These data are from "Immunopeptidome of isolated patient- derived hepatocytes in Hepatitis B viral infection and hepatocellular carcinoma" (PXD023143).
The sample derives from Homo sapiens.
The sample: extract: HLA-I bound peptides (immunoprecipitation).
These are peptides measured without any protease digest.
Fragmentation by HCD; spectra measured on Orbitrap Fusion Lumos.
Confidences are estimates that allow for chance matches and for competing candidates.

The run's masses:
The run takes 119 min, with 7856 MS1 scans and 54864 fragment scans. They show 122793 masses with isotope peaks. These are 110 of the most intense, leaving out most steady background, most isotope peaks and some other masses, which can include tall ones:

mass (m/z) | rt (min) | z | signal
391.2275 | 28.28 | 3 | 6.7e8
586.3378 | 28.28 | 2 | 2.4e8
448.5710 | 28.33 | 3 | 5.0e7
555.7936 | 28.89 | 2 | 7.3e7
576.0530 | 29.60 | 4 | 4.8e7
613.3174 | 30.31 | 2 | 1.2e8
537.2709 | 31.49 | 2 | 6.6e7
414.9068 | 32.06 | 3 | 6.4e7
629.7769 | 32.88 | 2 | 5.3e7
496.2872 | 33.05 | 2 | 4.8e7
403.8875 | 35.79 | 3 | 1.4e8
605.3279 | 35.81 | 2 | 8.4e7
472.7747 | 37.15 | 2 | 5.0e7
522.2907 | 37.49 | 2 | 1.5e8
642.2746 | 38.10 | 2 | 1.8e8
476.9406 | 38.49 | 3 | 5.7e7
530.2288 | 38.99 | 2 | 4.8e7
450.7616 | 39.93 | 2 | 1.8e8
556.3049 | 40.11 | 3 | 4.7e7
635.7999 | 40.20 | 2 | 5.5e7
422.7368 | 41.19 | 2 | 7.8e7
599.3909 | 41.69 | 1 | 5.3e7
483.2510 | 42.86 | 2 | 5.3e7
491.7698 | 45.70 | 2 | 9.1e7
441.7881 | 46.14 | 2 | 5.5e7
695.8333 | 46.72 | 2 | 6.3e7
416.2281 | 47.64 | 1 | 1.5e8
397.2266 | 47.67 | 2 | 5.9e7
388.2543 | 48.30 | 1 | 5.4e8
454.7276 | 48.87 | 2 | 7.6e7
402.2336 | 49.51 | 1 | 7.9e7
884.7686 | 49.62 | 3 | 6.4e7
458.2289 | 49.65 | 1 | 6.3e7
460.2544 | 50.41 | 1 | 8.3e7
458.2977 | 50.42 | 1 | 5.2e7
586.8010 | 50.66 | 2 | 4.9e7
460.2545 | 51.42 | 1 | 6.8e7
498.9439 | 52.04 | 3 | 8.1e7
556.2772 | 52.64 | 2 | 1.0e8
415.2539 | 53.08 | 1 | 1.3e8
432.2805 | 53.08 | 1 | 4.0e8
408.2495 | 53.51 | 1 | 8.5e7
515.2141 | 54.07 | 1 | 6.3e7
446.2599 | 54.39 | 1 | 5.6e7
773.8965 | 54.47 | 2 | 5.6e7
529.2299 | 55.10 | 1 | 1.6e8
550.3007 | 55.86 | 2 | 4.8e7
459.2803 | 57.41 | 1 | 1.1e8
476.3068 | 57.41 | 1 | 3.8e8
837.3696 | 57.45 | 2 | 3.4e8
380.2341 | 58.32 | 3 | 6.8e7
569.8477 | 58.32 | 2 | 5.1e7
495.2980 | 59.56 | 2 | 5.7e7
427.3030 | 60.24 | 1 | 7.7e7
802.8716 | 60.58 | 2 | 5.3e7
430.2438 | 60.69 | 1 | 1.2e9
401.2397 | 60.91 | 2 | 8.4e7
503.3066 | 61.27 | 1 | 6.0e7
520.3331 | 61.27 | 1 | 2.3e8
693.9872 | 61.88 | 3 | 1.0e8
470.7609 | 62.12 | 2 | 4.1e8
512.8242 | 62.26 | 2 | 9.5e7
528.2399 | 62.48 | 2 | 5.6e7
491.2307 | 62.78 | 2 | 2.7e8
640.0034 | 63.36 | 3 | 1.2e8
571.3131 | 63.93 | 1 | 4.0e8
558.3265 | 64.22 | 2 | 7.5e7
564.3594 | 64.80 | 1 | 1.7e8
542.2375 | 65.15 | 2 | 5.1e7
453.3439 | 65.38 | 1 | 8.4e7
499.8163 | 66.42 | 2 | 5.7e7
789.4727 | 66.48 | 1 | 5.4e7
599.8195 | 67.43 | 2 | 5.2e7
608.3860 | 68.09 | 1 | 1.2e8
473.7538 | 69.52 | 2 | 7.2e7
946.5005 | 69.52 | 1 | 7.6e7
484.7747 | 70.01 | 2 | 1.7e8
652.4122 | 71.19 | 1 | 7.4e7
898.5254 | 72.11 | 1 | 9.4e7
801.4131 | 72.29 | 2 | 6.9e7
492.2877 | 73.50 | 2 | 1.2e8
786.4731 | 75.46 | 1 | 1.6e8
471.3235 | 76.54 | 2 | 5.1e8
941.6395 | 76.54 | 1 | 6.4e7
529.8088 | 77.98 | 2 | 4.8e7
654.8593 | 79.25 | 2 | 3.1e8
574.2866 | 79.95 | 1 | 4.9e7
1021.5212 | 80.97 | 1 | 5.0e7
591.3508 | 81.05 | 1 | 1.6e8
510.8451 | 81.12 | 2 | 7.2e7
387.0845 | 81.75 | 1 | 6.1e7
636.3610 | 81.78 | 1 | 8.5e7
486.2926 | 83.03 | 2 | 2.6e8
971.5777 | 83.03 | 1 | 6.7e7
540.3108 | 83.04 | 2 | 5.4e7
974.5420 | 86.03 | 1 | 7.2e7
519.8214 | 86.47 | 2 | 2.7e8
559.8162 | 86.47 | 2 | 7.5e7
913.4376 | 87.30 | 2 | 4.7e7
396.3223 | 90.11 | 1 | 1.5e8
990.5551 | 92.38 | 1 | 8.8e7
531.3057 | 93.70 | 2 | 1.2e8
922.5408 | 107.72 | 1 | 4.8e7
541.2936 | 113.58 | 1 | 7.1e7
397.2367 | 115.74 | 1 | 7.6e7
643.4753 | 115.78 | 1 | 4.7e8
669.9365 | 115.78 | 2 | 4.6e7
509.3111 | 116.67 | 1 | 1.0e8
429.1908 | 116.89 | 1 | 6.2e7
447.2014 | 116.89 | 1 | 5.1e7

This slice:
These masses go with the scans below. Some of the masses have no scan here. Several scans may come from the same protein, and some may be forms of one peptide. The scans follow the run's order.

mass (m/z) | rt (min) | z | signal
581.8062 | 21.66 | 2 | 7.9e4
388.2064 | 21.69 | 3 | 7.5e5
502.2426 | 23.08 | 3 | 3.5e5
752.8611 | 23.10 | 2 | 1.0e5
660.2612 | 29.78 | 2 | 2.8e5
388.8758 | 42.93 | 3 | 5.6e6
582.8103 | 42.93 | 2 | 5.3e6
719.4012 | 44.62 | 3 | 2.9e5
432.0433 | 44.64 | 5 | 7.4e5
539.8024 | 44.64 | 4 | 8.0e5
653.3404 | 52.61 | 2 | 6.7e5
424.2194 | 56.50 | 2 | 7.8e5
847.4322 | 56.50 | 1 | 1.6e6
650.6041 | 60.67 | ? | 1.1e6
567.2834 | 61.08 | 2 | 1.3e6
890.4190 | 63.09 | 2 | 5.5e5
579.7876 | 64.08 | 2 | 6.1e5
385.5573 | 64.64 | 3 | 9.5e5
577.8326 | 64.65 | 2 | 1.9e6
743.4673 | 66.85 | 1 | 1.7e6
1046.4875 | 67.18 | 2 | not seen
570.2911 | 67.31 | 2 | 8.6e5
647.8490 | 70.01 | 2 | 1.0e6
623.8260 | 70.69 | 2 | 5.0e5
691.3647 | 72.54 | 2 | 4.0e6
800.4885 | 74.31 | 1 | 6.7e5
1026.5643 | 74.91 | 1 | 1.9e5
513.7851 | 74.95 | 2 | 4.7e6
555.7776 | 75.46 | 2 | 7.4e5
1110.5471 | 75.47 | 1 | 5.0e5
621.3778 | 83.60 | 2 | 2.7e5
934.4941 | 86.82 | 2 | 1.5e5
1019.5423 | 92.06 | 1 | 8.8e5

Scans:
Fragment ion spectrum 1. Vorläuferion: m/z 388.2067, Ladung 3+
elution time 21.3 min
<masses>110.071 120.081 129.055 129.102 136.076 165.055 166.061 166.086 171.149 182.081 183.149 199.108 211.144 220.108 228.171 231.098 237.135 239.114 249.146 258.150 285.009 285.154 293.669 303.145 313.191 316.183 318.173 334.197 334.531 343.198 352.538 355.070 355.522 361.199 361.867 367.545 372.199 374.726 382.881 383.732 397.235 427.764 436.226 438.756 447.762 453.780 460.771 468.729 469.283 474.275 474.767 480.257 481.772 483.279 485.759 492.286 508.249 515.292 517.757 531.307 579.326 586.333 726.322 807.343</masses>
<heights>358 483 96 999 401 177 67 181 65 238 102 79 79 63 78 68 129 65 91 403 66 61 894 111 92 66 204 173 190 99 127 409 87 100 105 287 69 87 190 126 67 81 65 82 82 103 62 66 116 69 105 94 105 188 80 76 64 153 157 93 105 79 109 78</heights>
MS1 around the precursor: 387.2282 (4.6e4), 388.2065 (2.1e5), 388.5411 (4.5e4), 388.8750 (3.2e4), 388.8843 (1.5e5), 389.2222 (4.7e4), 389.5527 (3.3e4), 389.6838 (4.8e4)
Ion assignments: 166.086 y1 +F; 303.145 y2 +H; 807.343 y6; 517.757 y8++ +VK; 228.171 b2 +KV; 316.183 b5++ +KQM[+15.9949]; 485.759 y8-CH4SO++; 211.144 b2-NH3; 110.071 immonium H; 120.081 immonium F
ID: KVKQM[+15.9949]QTHF
Match confidence: very high, 99%
Could also be: -
From: Uveal autoantigen with coiled-coil domains and ankyrin repeats (UACA, Q9BZF9)

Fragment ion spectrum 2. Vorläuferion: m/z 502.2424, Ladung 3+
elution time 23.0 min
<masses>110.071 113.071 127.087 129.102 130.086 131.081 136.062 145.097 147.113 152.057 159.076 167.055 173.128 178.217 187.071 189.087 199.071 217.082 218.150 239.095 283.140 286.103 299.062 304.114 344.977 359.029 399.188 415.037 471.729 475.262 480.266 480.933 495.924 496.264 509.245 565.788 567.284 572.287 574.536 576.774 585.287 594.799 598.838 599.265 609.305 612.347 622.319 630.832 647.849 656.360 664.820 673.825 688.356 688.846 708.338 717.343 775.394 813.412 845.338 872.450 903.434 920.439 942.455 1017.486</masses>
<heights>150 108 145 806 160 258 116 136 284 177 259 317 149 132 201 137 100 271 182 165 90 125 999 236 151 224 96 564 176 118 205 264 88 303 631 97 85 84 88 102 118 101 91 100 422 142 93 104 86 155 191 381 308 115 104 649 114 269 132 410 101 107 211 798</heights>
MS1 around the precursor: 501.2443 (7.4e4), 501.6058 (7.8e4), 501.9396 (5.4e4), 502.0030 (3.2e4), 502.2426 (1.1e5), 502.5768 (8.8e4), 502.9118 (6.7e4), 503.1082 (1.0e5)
Ion assignments: 920.439 y8; 1017.486 y9 +P; 509.245 y9++; 565.788 y10++ +L; 609.305 y11++ +S; 673.825 y12++ +E; 717.343 y13++ +S; 159.076 b2 +AS; 585.287 b6; 187.071 y2-H2O; 664.820 y12-H2O++; 708.338 y13-H2O++; 131.081 a2; 286.103 SES-H2O internal; 304.114 SES internal
ID: ASESLPSKKDQEEG
Match confidence: high, 90%
Could also be: -
From: Metal cation symporter ZIP14 (SLC39A14, Q15043)

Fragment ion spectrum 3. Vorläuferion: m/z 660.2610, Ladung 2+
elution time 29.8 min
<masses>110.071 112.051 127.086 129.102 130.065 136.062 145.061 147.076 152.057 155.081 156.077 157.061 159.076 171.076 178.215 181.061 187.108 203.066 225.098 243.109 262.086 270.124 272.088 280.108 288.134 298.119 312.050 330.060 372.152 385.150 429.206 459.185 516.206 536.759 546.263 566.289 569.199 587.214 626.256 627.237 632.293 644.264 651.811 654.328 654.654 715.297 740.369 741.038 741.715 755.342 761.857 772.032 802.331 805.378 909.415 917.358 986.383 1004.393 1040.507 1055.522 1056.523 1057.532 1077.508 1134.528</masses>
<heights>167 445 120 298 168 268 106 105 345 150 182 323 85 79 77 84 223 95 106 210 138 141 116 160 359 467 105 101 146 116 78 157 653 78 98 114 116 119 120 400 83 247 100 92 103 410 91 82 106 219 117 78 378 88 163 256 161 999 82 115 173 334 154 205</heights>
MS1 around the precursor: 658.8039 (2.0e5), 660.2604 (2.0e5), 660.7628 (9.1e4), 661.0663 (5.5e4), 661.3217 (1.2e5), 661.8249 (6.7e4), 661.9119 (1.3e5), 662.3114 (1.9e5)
Ion assignments: 156.077 y1 +H; 243.109 y2 +S; 372.152 y3 +E; 459.185 y4 +S; 516.206 y5 +G; 644.264 y6 +Q; 715.297 y7 +A; 802.331 y8 +S; 917.358 y9 +D; 1004.393 y10 +S; 225.098 y2-H2O; 626.256 y6-H2O; 627.237 y6-NH3; 986.383 y10-H2O; 298.119 b2-H2O; 385.150 b3-H2O; 587.214 b5-H2O; 288.134 a2; 145.061 GS internal; 159.076 SA internal; 203.066 SD internal; 110.071 immonium H
ID: EWSDSAQGSESH
Match confidence: very high, 99%
Could also be: -
From: HLA class I histocompatibility antigen, alpha chain E (HLA-E, P13747)

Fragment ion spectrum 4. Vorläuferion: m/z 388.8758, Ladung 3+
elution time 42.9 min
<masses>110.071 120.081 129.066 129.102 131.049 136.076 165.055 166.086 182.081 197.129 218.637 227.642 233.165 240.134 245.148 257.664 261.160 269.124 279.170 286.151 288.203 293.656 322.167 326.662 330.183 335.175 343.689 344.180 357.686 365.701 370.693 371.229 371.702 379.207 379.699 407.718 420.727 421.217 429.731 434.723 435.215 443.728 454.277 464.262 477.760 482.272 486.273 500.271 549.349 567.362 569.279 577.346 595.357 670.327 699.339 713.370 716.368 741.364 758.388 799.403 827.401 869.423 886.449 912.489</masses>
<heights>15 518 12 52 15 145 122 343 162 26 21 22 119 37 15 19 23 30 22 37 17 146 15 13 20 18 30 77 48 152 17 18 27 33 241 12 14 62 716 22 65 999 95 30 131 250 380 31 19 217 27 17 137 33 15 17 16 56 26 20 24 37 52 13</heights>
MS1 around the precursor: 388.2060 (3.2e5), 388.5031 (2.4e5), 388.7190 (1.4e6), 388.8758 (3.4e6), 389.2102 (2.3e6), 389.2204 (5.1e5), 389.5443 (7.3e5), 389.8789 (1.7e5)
Ion assignments: 166.086 y1 +F; 279.170 y2 +I; 293.656 b5++; 344.180 b6++ +T; 758.388 b7 +A; 379.699 b7++; 886.449 b8 +Q; 443.728 b8++; 500.271 b9++ +I; 261.160 y2-H2O; 569.279 b5-NH3; 670.327 b6-NH3; 335.175 b6-H2O++; 741.364 b7-NH3; 370.693 b7-H2O++; 869.423 b8-NH3; 434.723 b8-H2O++; 435.215 b8-NH3++; 120.081 immonium F
ID: RSARDTAQIF
Match confidence: very high, 99%
Could also be: -
From: HLA class I histocompatibility antigen, alpha chain E (HLA-E, P13747)

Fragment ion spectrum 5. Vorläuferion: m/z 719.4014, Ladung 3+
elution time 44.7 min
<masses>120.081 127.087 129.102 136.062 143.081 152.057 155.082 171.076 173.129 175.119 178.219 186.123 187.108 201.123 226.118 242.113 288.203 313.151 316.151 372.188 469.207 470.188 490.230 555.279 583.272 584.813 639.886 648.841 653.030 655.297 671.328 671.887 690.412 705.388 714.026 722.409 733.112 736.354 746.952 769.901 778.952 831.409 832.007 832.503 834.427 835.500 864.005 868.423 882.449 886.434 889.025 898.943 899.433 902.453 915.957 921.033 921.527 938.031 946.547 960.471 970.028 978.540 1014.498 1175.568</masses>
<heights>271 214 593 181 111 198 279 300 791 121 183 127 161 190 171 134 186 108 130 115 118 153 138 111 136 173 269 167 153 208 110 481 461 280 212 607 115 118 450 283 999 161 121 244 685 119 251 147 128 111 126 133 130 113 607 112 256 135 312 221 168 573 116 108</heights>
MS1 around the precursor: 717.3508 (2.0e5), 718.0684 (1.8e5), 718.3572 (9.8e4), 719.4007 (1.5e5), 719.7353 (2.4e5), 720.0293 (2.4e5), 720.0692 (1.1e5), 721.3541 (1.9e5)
Ion assignments: 175.119 y1 +R; 288.203 y2 +L; 671.887 y11++; 722.409 y12++ +T; 778.952 y13++ +L; 835.500 y14++ +L; 864.005 y15++ +G; 921.033 y16++ +N; 978.540 y17++ +D; 201.123 b2 +SI; 316.151 b3 +D; 639.886 y11-CH4SO++; 690.412 y12-CH4SO++; 746.952 y13-CH4SO++; 832.007 y15-CH4SO++; 889.025 y16-CH4SO++; 946.547 y17-CH4SO++; 970.028 y17-NH3++; 469.207 b5-H2O; 470.188 b5-NH3; 583.272 b6-NH3; 173.129 a2
ID: SIDNGLLTPTM[+15.9949]KAKRPELR
Match confidence: very high, 99%
Could also be: -
From: Long-chain-fatty-acid--CoA ligase 1 (ACSL1, P33121)

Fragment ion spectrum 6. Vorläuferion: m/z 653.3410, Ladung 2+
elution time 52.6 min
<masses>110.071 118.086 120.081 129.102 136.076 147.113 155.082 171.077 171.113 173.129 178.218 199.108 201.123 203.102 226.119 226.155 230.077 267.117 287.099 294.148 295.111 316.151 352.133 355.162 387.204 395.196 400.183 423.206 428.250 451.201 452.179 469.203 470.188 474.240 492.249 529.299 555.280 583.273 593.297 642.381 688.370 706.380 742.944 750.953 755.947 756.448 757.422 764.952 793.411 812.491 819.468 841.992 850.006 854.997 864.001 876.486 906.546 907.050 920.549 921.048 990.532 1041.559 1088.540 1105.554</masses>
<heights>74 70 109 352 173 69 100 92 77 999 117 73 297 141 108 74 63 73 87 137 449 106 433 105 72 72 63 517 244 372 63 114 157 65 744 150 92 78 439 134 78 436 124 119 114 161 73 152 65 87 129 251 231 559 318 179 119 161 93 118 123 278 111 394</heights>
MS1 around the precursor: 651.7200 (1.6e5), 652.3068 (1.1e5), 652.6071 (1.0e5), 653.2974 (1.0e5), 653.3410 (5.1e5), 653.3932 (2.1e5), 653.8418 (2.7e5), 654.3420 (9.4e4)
Ion assignments: 147.113 y1 +K; 294.148 y2 +M[+15.9949]; 395.196 y3 +T; 492.249 y4 +P; 593.297 y5 +T; 706.380 y6 +L; 819.468 y7 +L; 876.486 y8 +G; 990.532 y9 +N; 1105.554 y10 +D; 201.123 b2 +SI; 316.151 b3 +D; 129.102 y1-H2O; 428.250 y4-CH4SO; 474.240 y4-H2O; 529.299 y5-CH4SO; 642.381 y6-CH4SO; 688.370 y6-H2O; 812.491 y8-CH4SO; 1041.559 y10-CH4SO; 469.203 b5-H2O; 470.188 b5-NH3; 583.273 b6-NH3; 173.129 a2; 287.099 DNG internal; 400.183 IDNG internal
ID: SIDNGLLTPTM[+15.9949]K
Match confidence: very high, 99%
Could also be: -
From: Long-chain-fatty-acid--CoA ligase 1 (ACSL1, P33121)

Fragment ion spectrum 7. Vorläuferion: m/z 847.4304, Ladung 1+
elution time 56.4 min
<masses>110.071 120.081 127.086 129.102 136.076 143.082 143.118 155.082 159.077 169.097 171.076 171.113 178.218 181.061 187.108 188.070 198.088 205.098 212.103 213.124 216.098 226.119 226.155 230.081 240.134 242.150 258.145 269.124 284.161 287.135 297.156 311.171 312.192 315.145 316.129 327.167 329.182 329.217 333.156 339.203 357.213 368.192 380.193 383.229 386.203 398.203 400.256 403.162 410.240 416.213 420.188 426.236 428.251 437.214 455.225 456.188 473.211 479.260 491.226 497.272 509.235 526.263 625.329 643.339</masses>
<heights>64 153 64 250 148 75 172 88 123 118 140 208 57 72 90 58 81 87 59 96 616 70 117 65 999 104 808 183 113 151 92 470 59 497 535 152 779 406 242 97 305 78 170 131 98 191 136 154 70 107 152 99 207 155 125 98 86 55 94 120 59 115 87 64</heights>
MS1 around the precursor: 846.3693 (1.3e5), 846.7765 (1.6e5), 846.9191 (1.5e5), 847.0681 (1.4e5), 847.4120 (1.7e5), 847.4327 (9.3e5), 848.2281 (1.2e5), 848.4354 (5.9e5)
Ion assignments: 205.098 y1 +W; 333.156 y2 +Q; 420.188 y3 +S; 491.226 y4 +A; 187.108 b2 +VS; 258.145 b3 +A; 357.213 b4 +V; 428.251 b5 +A; 643.339 b7 +SQ; 315.145 y2-H2O; 473.211 y4-H2O; 339.203 b4-H2O; 410.240 b5-H2O; 497.272 b6-H2O; 625.329 b7-H2O; 329.217 a4; 400.256 a5; 242.150 AVA internal; 269.124 ASQ-H2O internal; 287.135 ASQ internal; 329.182 SAVA internal; 386.203 VASQ internal
ID: VSAVASQW
Match confidence: very high, 99%
Could also be: -
From: Oxysterol-binding protein-related protein 1 (OSBPL1A, Q9BXW6) (or a close relative)

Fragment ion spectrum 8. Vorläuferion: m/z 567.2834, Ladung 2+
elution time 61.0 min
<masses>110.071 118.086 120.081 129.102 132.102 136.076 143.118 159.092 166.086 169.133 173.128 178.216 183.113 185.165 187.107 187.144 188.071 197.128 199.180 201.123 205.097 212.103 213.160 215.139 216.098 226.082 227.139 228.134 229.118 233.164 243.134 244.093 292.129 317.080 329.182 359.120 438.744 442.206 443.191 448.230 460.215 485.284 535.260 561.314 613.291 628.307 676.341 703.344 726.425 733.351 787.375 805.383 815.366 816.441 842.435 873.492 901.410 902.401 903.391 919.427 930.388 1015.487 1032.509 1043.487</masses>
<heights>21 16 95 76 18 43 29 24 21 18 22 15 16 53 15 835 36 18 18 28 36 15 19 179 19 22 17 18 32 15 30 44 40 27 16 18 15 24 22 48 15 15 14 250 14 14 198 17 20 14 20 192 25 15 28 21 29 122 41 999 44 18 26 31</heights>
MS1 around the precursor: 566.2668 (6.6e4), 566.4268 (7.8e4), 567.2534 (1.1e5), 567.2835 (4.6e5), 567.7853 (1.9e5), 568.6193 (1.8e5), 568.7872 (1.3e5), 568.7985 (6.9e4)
Ion assignments: 205.097 y1 +W; 292.129 y2 +S; 448.230 y3 +R; 561.314 y4 +L; 676.341 y5 +D; 805.383 y6 +E; 919.427 y7 +N; 460.215 y7++; 1032.509 y8 +L; 215.139 b2 +TL; 329.182 b3 +N; 842.435 b7; 787.375 y6-H2O; 901.410 y7-H2O; 902.401 y7-NH3; 1015.487 y8-NH3; 197.128 b2-H2O; 187.144 a2; 201.123 DL-CO internal; 216.098 NE-CO internal; 226.082 NE-H2O internal; 228.134 LN internal; 229.118 DL internal; 244.093 NE internal; 359.120 NED internal; 159.092 immonium W
ID: TLNEDLRSW
Match confidence: very high, 99%
Could also be: -
From: HLA class I histocompatibility antigen, alpha chain E (HLA-E, P13747)

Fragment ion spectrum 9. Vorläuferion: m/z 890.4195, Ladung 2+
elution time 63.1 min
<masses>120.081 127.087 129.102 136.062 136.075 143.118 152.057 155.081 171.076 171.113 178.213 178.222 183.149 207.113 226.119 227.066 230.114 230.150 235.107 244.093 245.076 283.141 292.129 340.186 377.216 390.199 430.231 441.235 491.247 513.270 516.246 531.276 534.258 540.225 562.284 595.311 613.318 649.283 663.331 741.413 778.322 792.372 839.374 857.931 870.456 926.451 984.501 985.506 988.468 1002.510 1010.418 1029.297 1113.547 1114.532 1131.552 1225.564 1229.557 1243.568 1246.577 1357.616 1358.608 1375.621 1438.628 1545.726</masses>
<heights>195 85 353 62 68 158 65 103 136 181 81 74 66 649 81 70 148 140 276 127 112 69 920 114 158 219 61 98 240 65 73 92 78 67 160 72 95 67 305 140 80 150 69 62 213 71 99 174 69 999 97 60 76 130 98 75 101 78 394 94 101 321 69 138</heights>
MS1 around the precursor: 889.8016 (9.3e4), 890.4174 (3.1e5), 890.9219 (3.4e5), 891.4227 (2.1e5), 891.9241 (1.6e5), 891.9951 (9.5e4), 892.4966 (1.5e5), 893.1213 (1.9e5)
Ion assignments: 390.199 y3 +KEN; 491.247 y4 +T; 562.284 y5 +A; 663.331 y6 +T; 792.372 y7 +E; 1002.510 y9 +PL; 1131.552 y10 +E; 1246.577 y11 +D; 1375.621 y12 +E; 1545.726 y14 +GL; 235.107 b2 +SF; 292.129 b3 +G; 534.258 b5 +LE; 649.283 b6 +D; 778.322 b7 +E; 988.468 b9 +PL; 244.093 y2-H2O; 245.076 y2-NH3; 984.501 y9-H2O; 1113.547 y10-H2O; 1114.532 y10-NH3; 1229.557 y11-NH3; 1357.616 y12-H2O; 516.246 b5-H2O; 207.113 a2; 143.118 GL-CO internal; 171.113 GL internal; 230.150 TK internal; 340.186 EPL internal; 430.231 ATKE internal; 441.235 PLET internal; 613.318 PLETAT internal; 120.081 immonium F; 1358.608 y12-H2O 13C
ID: SFGLEDEPLETATKEN
Match confidence: very high, 99%
Could also be: -
From: Erlin-2 (ERLIN2, O94905)

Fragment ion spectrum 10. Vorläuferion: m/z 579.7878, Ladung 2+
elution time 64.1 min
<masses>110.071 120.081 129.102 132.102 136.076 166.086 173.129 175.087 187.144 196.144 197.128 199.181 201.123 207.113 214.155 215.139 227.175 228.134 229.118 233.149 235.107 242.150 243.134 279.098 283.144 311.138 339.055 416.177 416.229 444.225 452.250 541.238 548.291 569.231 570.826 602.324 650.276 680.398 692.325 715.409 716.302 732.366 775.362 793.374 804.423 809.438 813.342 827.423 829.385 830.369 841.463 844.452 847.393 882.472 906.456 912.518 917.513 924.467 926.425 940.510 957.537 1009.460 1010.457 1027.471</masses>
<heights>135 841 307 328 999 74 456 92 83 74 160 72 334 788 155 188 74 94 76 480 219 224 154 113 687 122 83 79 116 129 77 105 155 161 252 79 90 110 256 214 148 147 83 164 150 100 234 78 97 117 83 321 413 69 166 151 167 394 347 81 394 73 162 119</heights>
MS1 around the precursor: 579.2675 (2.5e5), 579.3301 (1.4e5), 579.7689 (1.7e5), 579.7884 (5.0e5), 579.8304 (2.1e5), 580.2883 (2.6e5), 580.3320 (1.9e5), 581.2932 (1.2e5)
Ion assignments: 132.102 y1 +L; 233.149 y2 +T; 809.438 y7; 924.467 y8 +D; 235.107 b2 +AY; 650.276 b6; 813.342 b7 +Y; 926.425 b8 +L; 1027.471 b9 +T; 215.139 y2-H2O; 906.456 y8-H2O; 1009.460 b9-H2O; 207.113 a2; 416.177 DGKD internal; 136.076 immonium Y
ID: AYDGKDYLTL
Match confidence: very high, 99%
Could also be: -
From: HLA class I histocompatibility antigen, alpha chain E (HLA-E, P13747)

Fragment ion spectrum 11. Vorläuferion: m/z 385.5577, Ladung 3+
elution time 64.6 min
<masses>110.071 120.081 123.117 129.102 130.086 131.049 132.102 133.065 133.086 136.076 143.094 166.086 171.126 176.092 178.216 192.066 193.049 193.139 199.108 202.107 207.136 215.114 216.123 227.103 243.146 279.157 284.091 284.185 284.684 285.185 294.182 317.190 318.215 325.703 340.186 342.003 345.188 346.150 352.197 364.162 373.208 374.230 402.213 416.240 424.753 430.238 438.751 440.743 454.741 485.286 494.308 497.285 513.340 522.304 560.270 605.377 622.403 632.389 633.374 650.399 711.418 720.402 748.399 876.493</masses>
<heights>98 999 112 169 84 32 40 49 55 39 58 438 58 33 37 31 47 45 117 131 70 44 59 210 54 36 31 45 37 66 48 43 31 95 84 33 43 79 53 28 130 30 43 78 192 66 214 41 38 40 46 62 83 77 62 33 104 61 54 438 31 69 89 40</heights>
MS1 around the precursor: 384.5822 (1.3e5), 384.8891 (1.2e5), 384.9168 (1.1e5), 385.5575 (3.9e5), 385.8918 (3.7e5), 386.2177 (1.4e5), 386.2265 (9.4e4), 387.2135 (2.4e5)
Ion assignments: 166.086 y1 +F; 513.340 b5; 650.399 b6 +H; 325.703 b6++; 374.230 b7++ +P; 876.493 b8 +E; 438.751 b8++; 632.389 b6-H2O; 633.374 b6-NH3; 317.190 b6-NH3++; 430.238 b8-NH3++; 622.403 a6; 199.108 PE-CO internal; 227.103 PE internal; 340.186 PEL internal; 346.150 HPE-H2O internal; 352.197 TLH internal; 364.162 HPE internal; 110.071 immonium H; 120.081 immonium F
ID: KGITLHPELF
Match confidence: very high, 99%
Could also be: -
From: Long-chain-fatty-acid--CoA ligase 1 (ACSL1, P33121)

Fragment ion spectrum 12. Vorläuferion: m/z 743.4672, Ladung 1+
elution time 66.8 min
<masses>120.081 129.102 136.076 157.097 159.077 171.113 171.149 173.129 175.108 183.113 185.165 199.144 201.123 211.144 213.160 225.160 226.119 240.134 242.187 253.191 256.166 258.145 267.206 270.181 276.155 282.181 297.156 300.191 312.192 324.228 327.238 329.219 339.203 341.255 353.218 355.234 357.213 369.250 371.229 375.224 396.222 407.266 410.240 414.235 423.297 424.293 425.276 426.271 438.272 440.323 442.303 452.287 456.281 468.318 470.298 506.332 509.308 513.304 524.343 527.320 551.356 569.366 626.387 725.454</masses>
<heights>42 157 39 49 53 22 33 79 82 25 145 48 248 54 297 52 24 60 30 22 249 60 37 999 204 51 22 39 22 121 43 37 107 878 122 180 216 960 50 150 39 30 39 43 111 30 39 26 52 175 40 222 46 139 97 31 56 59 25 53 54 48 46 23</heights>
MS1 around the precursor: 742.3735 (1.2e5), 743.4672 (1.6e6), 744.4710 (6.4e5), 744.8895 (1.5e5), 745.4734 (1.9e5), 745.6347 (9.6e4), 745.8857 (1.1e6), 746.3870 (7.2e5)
Ion assignments: 175.108 y2 +GV; 276.155 y3 +T; 375.224 y4 +V; 213.160 b2 +VL; 270.181 b3 +G; 369.250 b4 +V; 468.318 b5 +V; 569.366 b6 +T; 626.387 b7 +G; 157.097 y2-H2O; 258.145 y3-H2O; 357.213 y4-H2O; 456.281 y5-H2O; 513.304 y6-H2O; 551.356 b6-H2O; 185.165 a2; 242.187 a3; 341.255 a4; 440.323 a5; 725.454 precursor-H2O; 159.077 TG internal; 171.113 LG internal; 171.149 VV-CO internal; 173.129 VT-CO internal; 183.113 VT-H2O internal; 199.144 VV internal; 201.123 VT internal; 256.166 GVV internal; 282.181 VVT-H2O internal; 300.191 VVT internal
ID: VLGVVTGV
Match confidence: very high, 99%
Could also be: -
From: Adenylyltransferase and sulfurtransferase MOCS3 (MOCS3, O95396)

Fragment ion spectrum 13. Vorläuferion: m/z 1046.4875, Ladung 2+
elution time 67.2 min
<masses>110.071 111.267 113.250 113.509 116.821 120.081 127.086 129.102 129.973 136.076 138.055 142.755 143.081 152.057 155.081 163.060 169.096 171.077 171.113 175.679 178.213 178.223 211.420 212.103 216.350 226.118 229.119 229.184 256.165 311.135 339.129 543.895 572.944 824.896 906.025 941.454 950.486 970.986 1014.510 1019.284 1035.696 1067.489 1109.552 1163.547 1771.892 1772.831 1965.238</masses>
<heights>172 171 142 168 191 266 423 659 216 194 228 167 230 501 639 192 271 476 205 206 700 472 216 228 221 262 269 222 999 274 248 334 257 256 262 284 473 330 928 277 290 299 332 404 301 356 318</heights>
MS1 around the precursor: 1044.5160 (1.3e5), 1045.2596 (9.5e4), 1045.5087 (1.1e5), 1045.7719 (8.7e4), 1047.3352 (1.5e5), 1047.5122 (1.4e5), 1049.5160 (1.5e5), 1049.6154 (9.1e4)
Ion assignments: -
ID: no peptide assigned

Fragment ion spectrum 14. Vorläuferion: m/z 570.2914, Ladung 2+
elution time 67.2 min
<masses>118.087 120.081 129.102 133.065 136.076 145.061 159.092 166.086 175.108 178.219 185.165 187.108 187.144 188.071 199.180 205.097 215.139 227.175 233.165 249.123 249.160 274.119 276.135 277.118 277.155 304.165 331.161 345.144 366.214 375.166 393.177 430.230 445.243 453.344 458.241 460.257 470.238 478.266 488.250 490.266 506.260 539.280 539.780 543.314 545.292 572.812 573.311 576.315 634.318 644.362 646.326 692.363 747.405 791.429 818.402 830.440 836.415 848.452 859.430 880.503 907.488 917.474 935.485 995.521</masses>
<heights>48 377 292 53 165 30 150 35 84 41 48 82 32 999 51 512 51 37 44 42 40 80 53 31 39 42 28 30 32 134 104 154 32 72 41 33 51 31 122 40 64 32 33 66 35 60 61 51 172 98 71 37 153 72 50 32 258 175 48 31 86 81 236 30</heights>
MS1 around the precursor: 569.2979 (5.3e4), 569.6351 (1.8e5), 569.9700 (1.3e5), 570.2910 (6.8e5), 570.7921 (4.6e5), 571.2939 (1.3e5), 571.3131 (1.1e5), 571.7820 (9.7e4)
Ion assignments: 205.097 y1 +W; 304.165 y2 +V; 634.318 y5 +KSD; 747.405 y6 +I; 848.452 y7 +T; 995.521 y8 +F; 145.061 b2 +GS; 393.177 b4 +FT; 506.260 b5 +I; 836.415 b8 +KSD; 935.485 b9 +V; 830.440 y7-H2O; 274.119 b3-H2O; 375.166 b4-H2O; 488.250 b5-H2O; 818.402 b8-H2O; 917.474 b9-H2O; 478.266 a5; 907.488 a9; 187.144 TI-CO internal; 215.139 TI internal; 249.123 FT internal; 331.161 KSD internal; 430.230 KSDV internal; 120.081 immonium F; 159.092 immonium W
ID: GSFTIKSDVW
Match confidence: very high, 99%
Could also be: -
From: Tyrosine-protein kinase HCK (HCK, P08631)

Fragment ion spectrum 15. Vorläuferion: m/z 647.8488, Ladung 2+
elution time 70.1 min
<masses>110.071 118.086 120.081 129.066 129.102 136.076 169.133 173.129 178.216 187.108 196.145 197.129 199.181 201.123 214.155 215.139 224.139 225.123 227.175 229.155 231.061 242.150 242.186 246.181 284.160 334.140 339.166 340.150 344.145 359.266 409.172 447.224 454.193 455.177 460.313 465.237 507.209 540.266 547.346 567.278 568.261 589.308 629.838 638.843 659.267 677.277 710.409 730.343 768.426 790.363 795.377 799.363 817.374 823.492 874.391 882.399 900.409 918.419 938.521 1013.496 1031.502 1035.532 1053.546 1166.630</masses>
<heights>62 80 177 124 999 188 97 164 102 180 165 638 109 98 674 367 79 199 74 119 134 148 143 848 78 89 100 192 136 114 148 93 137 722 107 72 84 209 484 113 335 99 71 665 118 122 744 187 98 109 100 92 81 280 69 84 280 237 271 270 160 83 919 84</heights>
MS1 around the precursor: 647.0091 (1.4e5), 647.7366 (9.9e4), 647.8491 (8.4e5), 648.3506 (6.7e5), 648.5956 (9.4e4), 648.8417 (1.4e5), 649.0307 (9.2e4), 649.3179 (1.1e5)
Ion assignments: 118.086 y1 +V; 246.181 y2 +K; 359.266 y3 +I; 460.313 y4 +T; 547.346 y5 +S; 710.409 y6 +Y; 823.492 y7 +L; 938.521 y8 +D; 1053.546 y9 +D; 1166.630 y10 +I; 242.150 b2 +QI; 589.308 b10++; 229.155 y2-NH3; 1035.532 y9-H2O; 224.139 b2-H2O; 225.123 b2-NH3; 339.166 b3-H2O; 340.150 b3-NH3; 454.193 b4-H2O; 455.177 b4-NH3; 567.278 b5-H2O; 568.261 b5-NH3; 730.343 b6-H2O; 817.374 b7-H2O; 918.419 b8-H2O; 1031.502 b9-H2O; 214.155 a2; 638.843 precursor-H2O++; 197.129 TI-H2O internal; 215.139 TI internal; 231.061 DD internal; 242.186 IK internal; 344.145 IDD internal; 465.237 LYST internal; 507.209 DDLY internal; 136.076 immonium Y
ID: QIDDLYSTIKV
Match confidence: very high, 99%
Could also be: -
From: Long-chain-fatty-acid--CoA ligase 1 (ACSL1, P33121)

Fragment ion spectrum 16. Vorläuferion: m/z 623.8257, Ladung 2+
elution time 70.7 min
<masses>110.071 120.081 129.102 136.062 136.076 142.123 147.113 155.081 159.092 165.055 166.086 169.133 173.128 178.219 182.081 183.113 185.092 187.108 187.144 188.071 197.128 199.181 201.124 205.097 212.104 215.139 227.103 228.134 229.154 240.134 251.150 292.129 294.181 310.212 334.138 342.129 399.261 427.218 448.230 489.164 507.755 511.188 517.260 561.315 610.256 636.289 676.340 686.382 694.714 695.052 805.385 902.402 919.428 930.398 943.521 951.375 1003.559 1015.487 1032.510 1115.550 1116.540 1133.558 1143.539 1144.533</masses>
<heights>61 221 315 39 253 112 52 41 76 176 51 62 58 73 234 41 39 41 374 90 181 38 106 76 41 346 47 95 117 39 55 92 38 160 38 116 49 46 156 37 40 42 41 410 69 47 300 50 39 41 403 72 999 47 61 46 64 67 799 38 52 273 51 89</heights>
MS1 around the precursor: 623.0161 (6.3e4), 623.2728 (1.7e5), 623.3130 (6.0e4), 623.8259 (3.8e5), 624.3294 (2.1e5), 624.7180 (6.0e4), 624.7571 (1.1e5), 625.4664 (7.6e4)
Against scan 8, the neutral mass is about 113.08 Da heavier. The peaks in common include that scan's y1, y2, y3, y4, y5, y6, y7 and y8.
Ion assignments: 205.097 y1 +W; 292.129 y2 +S; 448.230 y3 +R; 561.315 y4 +L; 676.340 y5 +D; 805.385 y6 +E; 919.428 y7 +N; 1032.510 y8 +L; 1133.558 y9 +T; 215.139 b2 +LT; 902.402 y7-NH3; 1015.487 y8-NH3; 507.755 y8-H2O++; 1115.550 y9-H2O; 1116.540 y9-NH3; 197.128 b2-H2O; 310.212 b3-H2O; 187.144 a2; 228.134 LN internal; 159.092 immonium W
ID: LTLNEDLRSW
Match confidence: very high, 99%
Could also be: -
From: HLA class I histocompatibility antigen, alpha chain E (HLA-E, P13747)

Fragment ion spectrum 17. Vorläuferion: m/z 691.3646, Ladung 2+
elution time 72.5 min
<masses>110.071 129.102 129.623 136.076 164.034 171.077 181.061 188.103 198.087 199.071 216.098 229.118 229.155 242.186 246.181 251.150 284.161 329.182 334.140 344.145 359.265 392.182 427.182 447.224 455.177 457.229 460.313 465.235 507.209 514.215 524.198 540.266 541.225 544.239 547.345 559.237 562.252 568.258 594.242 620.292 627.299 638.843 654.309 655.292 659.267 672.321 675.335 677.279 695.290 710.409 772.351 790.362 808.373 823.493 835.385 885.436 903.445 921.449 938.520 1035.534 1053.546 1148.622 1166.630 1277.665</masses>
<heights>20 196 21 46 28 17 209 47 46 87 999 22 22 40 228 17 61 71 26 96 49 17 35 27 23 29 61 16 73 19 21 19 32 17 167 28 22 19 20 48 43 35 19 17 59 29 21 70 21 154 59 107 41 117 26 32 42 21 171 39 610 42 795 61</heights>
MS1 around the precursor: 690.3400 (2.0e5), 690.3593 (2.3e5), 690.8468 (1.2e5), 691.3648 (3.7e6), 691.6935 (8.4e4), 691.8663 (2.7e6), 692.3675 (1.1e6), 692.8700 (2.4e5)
Compared with scan 15, this peptide measures about 87.03 Da heavier. The peaks in common include that scan's y3, y4, y5, y6, y7, y8, y9 and y10. Moved by the same mass: scan 15's b2 to 329.182 (b3 here).
Ion assignments: 246.181 y2 +KV; 359.265 y3 +I; 460.313 y4 +T; 547.345 y5 +S; 710.409 y6 +Y; 823.493 y7 +L; 938.520 y8 +D; 1053.546 y9 +D; 1166.630 y10 +I; 216.098 b2 +SQ; 329.182 b3 +I; 559.237 b5 +DD; 672.321 b6 +L; 835.385 b7 +Y; 229.155 y2-NH3; 1035.534 y9-H2O; 1148.622 y10-H2O; 1277.665 y11-NH3; 638.843 y11-H2O++; 198.087 b2-H2O; 199.071 b2-NH3; 427.182 b4-NH3; 541.225 b5-H2O; 654.309 b6-H2O; 655.292 b6-NH3; 188.103 a2; 229.118 ID internal; 242.186 IK internal; 344.145 IDD internal; 392.182 DLY internal; 457.229 IDDL internal; 465.235 LYST internal; 507.209 DDLY internal; 136.076 immonium Y
ID: SQIDDLYSTIKV
Match confidence: very high, 99%
Could also be: -
From: Long-chain-fatty-acid--CoA ligase 1 (ACSL1, P33121)

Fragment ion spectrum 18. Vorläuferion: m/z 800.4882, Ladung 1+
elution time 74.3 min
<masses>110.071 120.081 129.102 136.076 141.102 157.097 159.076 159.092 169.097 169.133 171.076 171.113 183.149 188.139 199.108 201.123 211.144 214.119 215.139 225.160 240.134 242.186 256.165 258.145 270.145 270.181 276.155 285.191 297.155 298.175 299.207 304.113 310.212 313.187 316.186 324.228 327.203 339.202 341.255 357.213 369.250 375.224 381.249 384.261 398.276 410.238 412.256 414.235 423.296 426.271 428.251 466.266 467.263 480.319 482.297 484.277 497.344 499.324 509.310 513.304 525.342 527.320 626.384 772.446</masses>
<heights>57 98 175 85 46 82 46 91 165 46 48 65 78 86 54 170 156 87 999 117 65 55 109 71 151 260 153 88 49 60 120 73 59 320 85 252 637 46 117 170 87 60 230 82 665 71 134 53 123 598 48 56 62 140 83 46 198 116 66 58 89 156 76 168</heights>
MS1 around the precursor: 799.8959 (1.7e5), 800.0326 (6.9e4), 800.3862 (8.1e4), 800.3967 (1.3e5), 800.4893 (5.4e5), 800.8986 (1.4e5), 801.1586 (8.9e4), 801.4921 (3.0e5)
Compared with scan 12, this peptide measures about 57.02 Da heavier. Shared peaks include scan 12's y3 and y4. Shifted by that mass: scan 12's b2 to 270.181 (b3 here), b3 to 327.203 (b4 here), b4 to 426.271 (b5 here), b5 to 525.342 (b6 here), b6 to 626.384 (b7 here).
Ion assignments: 276.155 y3 +TGV; 375.224 y4 +V; 157.097 b2 +GV; 270.181 b3 +L; 327.203 b4 +G; 426.271 b5 +V; 525.342 b6 +V; 626.384 b7 +T; 258.145 y3-H2O; 357.213 y4-H2O; 513.304 y6-H2O; 129.102 a2; 242.186 a3; 299.207 a4; 398.276 a5; 497.344 a6; 256.165 GVV internal; 369.250 VLGV internal
ID: GVLGVVTGV
Match confidence: very high, 99%
Could also be: -
From: Adenylyltransferase and sulfurtransferase MOCS3 (MOCS3, O95396)

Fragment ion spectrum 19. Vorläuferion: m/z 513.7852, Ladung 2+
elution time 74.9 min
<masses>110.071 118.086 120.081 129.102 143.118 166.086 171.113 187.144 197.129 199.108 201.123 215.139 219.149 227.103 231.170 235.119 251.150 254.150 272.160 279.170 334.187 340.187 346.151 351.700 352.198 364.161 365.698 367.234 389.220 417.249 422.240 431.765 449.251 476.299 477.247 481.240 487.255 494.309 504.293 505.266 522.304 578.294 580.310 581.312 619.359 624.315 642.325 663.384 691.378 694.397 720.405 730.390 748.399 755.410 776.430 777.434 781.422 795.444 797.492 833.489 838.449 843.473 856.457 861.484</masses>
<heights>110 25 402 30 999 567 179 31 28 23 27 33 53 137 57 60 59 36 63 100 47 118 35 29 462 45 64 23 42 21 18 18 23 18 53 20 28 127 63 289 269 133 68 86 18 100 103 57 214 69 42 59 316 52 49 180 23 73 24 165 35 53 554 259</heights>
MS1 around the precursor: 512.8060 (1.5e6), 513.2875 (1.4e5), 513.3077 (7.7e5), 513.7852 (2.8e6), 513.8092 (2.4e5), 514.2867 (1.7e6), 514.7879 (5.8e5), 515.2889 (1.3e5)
Relative to scan 11, this peptide measures about 128.10 Da lighter. Recurring here: that scan's y1. Moved by the same mass: that scan's b6 to 522.304 (b5 here), b8 to 748.399 (b7 here).
Ion assignments: 166.086 y1 +F; 279.170 y2 +L; 505.266 y4 +PE; 642.325 y5 +H; 755.410 y6 +L; 856.457 y7 +T; 171.113 b2 +GI; 272.160 b3 +T; 522.304 b5 +LH; 619.359 b6 +P; 748.399 b7 +E; 861.484 b8 +L; 487.255 y4-H2O; 624.315 y5-H2O; 838.449 y7-H2O; 254.150 b3-H2O; 367.234 b4-H2O; 504.293 b5-H2O; 730.390 b7-H2O; 365.698 b7-H2O++; 843.473 b8-H2O; 422.240 b8-H2O++; 143.118 a2; 494.309 a5; 720.405 a7; 833.489 a8; 187.144 IT-CO internal; 197.129 IT-H2O internal; 199.108 PE-CO internal; 215.139 IT internal; 227.103 PE internal; 235.119 HP internal; 251.150 LH internal; 334.187 TLH-H2O internal; 340.187 PEL internal; 346.151 HPE-H2O internal; 352.198 TLH internal; 364.161 HPE internal; 449.251 TLHP internal; 477.247 LHPE internal; 110.071 immonium H; 120.081 immonium F
ID: GITLHPELF
Match confidence: very high, 99%
Could also be: -
From: Long-chain-fatty-acid--CoA ligase 1 (ACSL1, P33121)

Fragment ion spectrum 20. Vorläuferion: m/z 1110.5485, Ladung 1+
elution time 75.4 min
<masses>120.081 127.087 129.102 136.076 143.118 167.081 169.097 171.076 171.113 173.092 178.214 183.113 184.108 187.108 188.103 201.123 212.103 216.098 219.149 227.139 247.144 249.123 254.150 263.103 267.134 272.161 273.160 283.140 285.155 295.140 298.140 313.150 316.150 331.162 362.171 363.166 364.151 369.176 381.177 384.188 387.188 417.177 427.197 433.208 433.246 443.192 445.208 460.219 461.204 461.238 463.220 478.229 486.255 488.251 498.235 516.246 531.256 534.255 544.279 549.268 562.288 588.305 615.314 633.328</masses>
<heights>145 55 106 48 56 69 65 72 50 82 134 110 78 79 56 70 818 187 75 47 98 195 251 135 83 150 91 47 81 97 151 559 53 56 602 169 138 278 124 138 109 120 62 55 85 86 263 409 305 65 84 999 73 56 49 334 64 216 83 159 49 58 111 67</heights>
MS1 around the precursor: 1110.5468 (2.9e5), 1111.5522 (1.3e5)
Ion assignments: 267.134 y2 +TF; 381.177 y3 +N; 478.229 y4 +P; 549.268 y5 +A; 247.144 b2 +VF; 362.171 b3 +D; 461.238 b4 +V; 562.288 b5 +T; 633.328 b6 +A; 249.123 y2-H2O; 363.166 y3-H2O; 460.219 y4-H2O; 531.256 y5-H2O; 544.279 b5-H2O; 615.314 b6-H2O; 219.149 a2; 433.246 a4; 254.150 VTA-H2O internal; 272.161 VTA internal; 283.140 APN internal; 295.140 PNT-H2O internal; 298.140 DVT-H2O internal; 313.150 PNT internal; 316.150 DVT internal; 384.188 TAPN internal; 387.188 DVTA internal; 463.220 FDVT internal; 120.081 immonium F
ID: VFDVTAPNTF
Match confidence: very high, 99%
Could also be: -
From: Ras-related protein Rab-7a (RAB7A, P51149)

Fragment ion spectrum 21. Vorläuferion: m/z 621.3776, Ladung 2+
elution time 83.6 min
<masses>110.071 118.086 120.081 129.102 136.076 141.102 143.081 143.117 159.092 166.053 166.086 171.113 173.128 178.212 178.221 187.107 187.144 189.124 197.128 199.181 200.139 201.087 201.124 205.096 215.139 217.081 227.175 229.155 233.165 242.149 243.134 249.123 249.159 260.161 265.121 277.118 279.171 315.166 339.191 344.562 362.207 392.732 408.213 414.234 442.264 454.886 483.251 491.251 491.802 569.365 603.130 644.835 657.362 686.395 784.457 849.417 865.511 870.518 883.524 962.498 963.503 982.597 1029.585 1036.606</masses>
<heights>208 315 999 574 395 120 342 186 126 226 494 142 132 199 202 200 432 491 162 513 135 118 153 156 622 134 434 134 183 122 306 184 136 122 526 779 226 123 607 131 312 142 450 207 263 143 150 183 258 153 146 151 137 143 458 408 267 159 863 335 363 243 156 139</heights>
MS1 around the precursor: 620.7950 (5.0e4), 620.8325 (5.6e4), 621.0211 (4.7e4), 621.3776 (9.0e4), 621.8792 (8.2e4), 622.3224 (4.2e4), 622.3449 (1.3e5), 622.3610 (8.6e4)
Ion assignments: 118.086 y1 +V; 189.124 y2 +A; 260.161 y3 +A; 227.175 b2 +LL; 569.365 b6; 784.457 b9 +SGA; 883.524 b10 +V; 982.597 b11 +V; 171.113 y2-H2O; 242.149 y3-H2O; 865.511 b10-H2O; 199.181 a2; 315.166 VSGA internal
ID: LLGSVVSGAVVAAV
Match confidence: very high, 99%
Could also be: -
From: HLA class I histocompatibility antigen, alpha chain E (HLA-E, P13747)

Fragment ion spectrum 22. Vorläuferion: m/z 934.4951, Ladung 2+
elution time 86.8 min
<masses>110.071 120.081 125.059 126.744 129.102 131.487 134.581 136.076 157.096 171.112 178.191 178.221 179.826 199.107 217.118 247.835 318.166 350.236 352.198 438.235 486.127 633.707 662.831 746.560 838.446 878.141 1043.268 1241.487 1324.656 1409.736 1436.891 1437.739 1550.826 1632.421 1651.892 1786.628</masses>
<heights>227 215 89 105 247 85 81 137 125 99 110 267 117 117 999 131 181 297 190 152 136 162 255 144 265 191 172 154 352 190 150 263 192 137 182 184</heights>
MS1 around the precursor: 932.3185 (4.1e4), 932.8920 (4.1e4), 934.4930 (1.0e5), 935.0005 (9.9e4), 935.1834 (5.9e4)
Ion assignments: 217.118 y2 +PT; 318.166 y3 +T; 352.198 b3 +TLH; 838.446 b7; 1324.656 b12; 662.831 b12++; 1437.739 b13 +L; 1550.826 b14 +L; 199.107 y2-H2O; 1409.736 a13; 171.112 GL internal; 110.071 immonium H; 120.081 immonium F
ID: TLHPELFSIDNGLLTPT
Match confidence: high, 90%
Could also be: -
From: Long-chain-fatty-acid--CoA ligase 1 (ACSL1, P33121)

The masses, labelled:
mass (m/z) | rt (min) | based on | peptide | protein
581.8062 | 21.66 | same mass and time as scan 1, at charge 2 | KVKQM[+15.9949]QTHF | UACA
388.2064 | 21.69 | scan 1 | KVKQM[+15.9949]QTHF | UACA
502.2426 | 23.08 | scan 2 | ASESLPSKKDQEEG | SLC39A14
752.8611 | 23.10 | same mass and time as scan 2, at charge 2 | ASESLPSKKDQEEG | SLC39A14
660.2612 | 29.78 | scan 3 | EWSDSAQGSESH | HLA-E
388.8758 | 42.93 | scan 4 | RSARDTAQIF | HLA-E
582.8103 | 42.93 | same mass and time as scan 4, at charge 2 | RSARDTAQIF | HLA-E
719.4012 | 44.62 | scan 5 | SIDNGLLTPTM[+15.9949]KAKRPELR | ACSL1
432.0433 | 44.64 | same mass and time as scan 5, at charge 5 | SIDNGLLTPTM[+15.9949]KAKRPELR | ACSL1
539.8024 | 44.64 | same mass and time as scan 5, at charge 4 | SIDNGLLTPTM[+15.9949]KAKRPELR | ACSL1
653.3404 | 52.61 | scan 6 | SIDNGLLTPTM[+15.9949]K | ACSL1
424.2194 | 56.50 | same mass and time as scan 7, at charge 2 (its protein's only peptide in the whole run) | VSAVASQW | OSBPL1A (or a close relative) (rests on one peptide)
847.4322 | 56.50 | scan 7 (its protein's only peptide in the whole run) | VSAVASQW | OSBPL1A (or a close relative) (rests on one peptide)
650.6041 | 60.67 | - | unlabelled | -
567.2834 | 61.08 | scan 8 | TLNEDLRSW | HLA-E
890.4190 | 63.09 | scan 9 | SFGLEDEPLETATKEN | ERLIN2
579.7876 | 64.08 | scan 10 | AYDGKDYLTL | HLA-E
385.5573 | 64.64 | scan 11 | KGITLHPELF | ACSL1
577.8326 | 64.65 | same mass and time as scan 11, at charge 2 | KGITLHPELF | ACSL1
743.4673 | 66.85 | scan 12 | VLGVVTGV | MOCS3
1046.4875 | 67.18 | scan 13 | unlabelled | -
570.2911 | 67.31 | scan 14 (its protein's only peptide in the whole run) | GSFTIKSDVW | HCK (rests on one peptide)
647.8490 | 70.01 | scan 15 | QIDDLYSTIKV | ACSL1
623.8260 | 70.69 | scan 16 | LTLNEDLRSW | HLA-E
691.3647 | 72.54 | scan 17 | SQIDDLYSTIKV | ACSL1
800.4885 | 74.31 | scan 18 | GVLGVVTGV | MOCS3
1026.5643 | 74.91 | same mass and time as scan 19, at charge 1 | GITLHPELF | ACSL1
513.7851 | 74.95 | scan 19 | GITLHPELF | ACSL1
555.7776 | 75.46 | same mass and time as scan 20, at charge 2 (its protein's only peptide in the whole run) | VFDVTAPNTF | RAB7A (rests on one peptide)
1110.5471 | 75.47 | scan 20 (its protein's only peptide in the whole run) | VFDVTAPNTF | RAB7A (rests on one peptide)
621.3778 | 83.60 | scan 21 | LLGSVVSGAVVAAV | HLA-E
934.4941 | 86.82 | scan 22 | TLHPELFSIDNGLLTPT | ACSL1
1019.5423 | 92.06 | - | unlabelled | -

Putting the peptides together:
- Scans 3, 4, 8, 10, 16 and 21: 6 peptides of HLA class I histocompatibility antigen, alpha chain E (HLA-E, P13747). These scans cover residues 86-95, 138-154, 314-327 and 345-356 of its 358 residues.
- Scans 5, 6, 11, 15, 17, 19 and 22: 7 peptides of Long-chain-fatty-acid--CoA ligase 1 (ACSL1, P33121). These scans cover residues 654-682 and 687-698 of its 698 residues.
- Scans 12 and 18: 2 peptides of Adenylyltransferase and sulfurtransferase MOCS3 (MOCS3, O95396). These scans cover residues 243-251 of its 460 residues.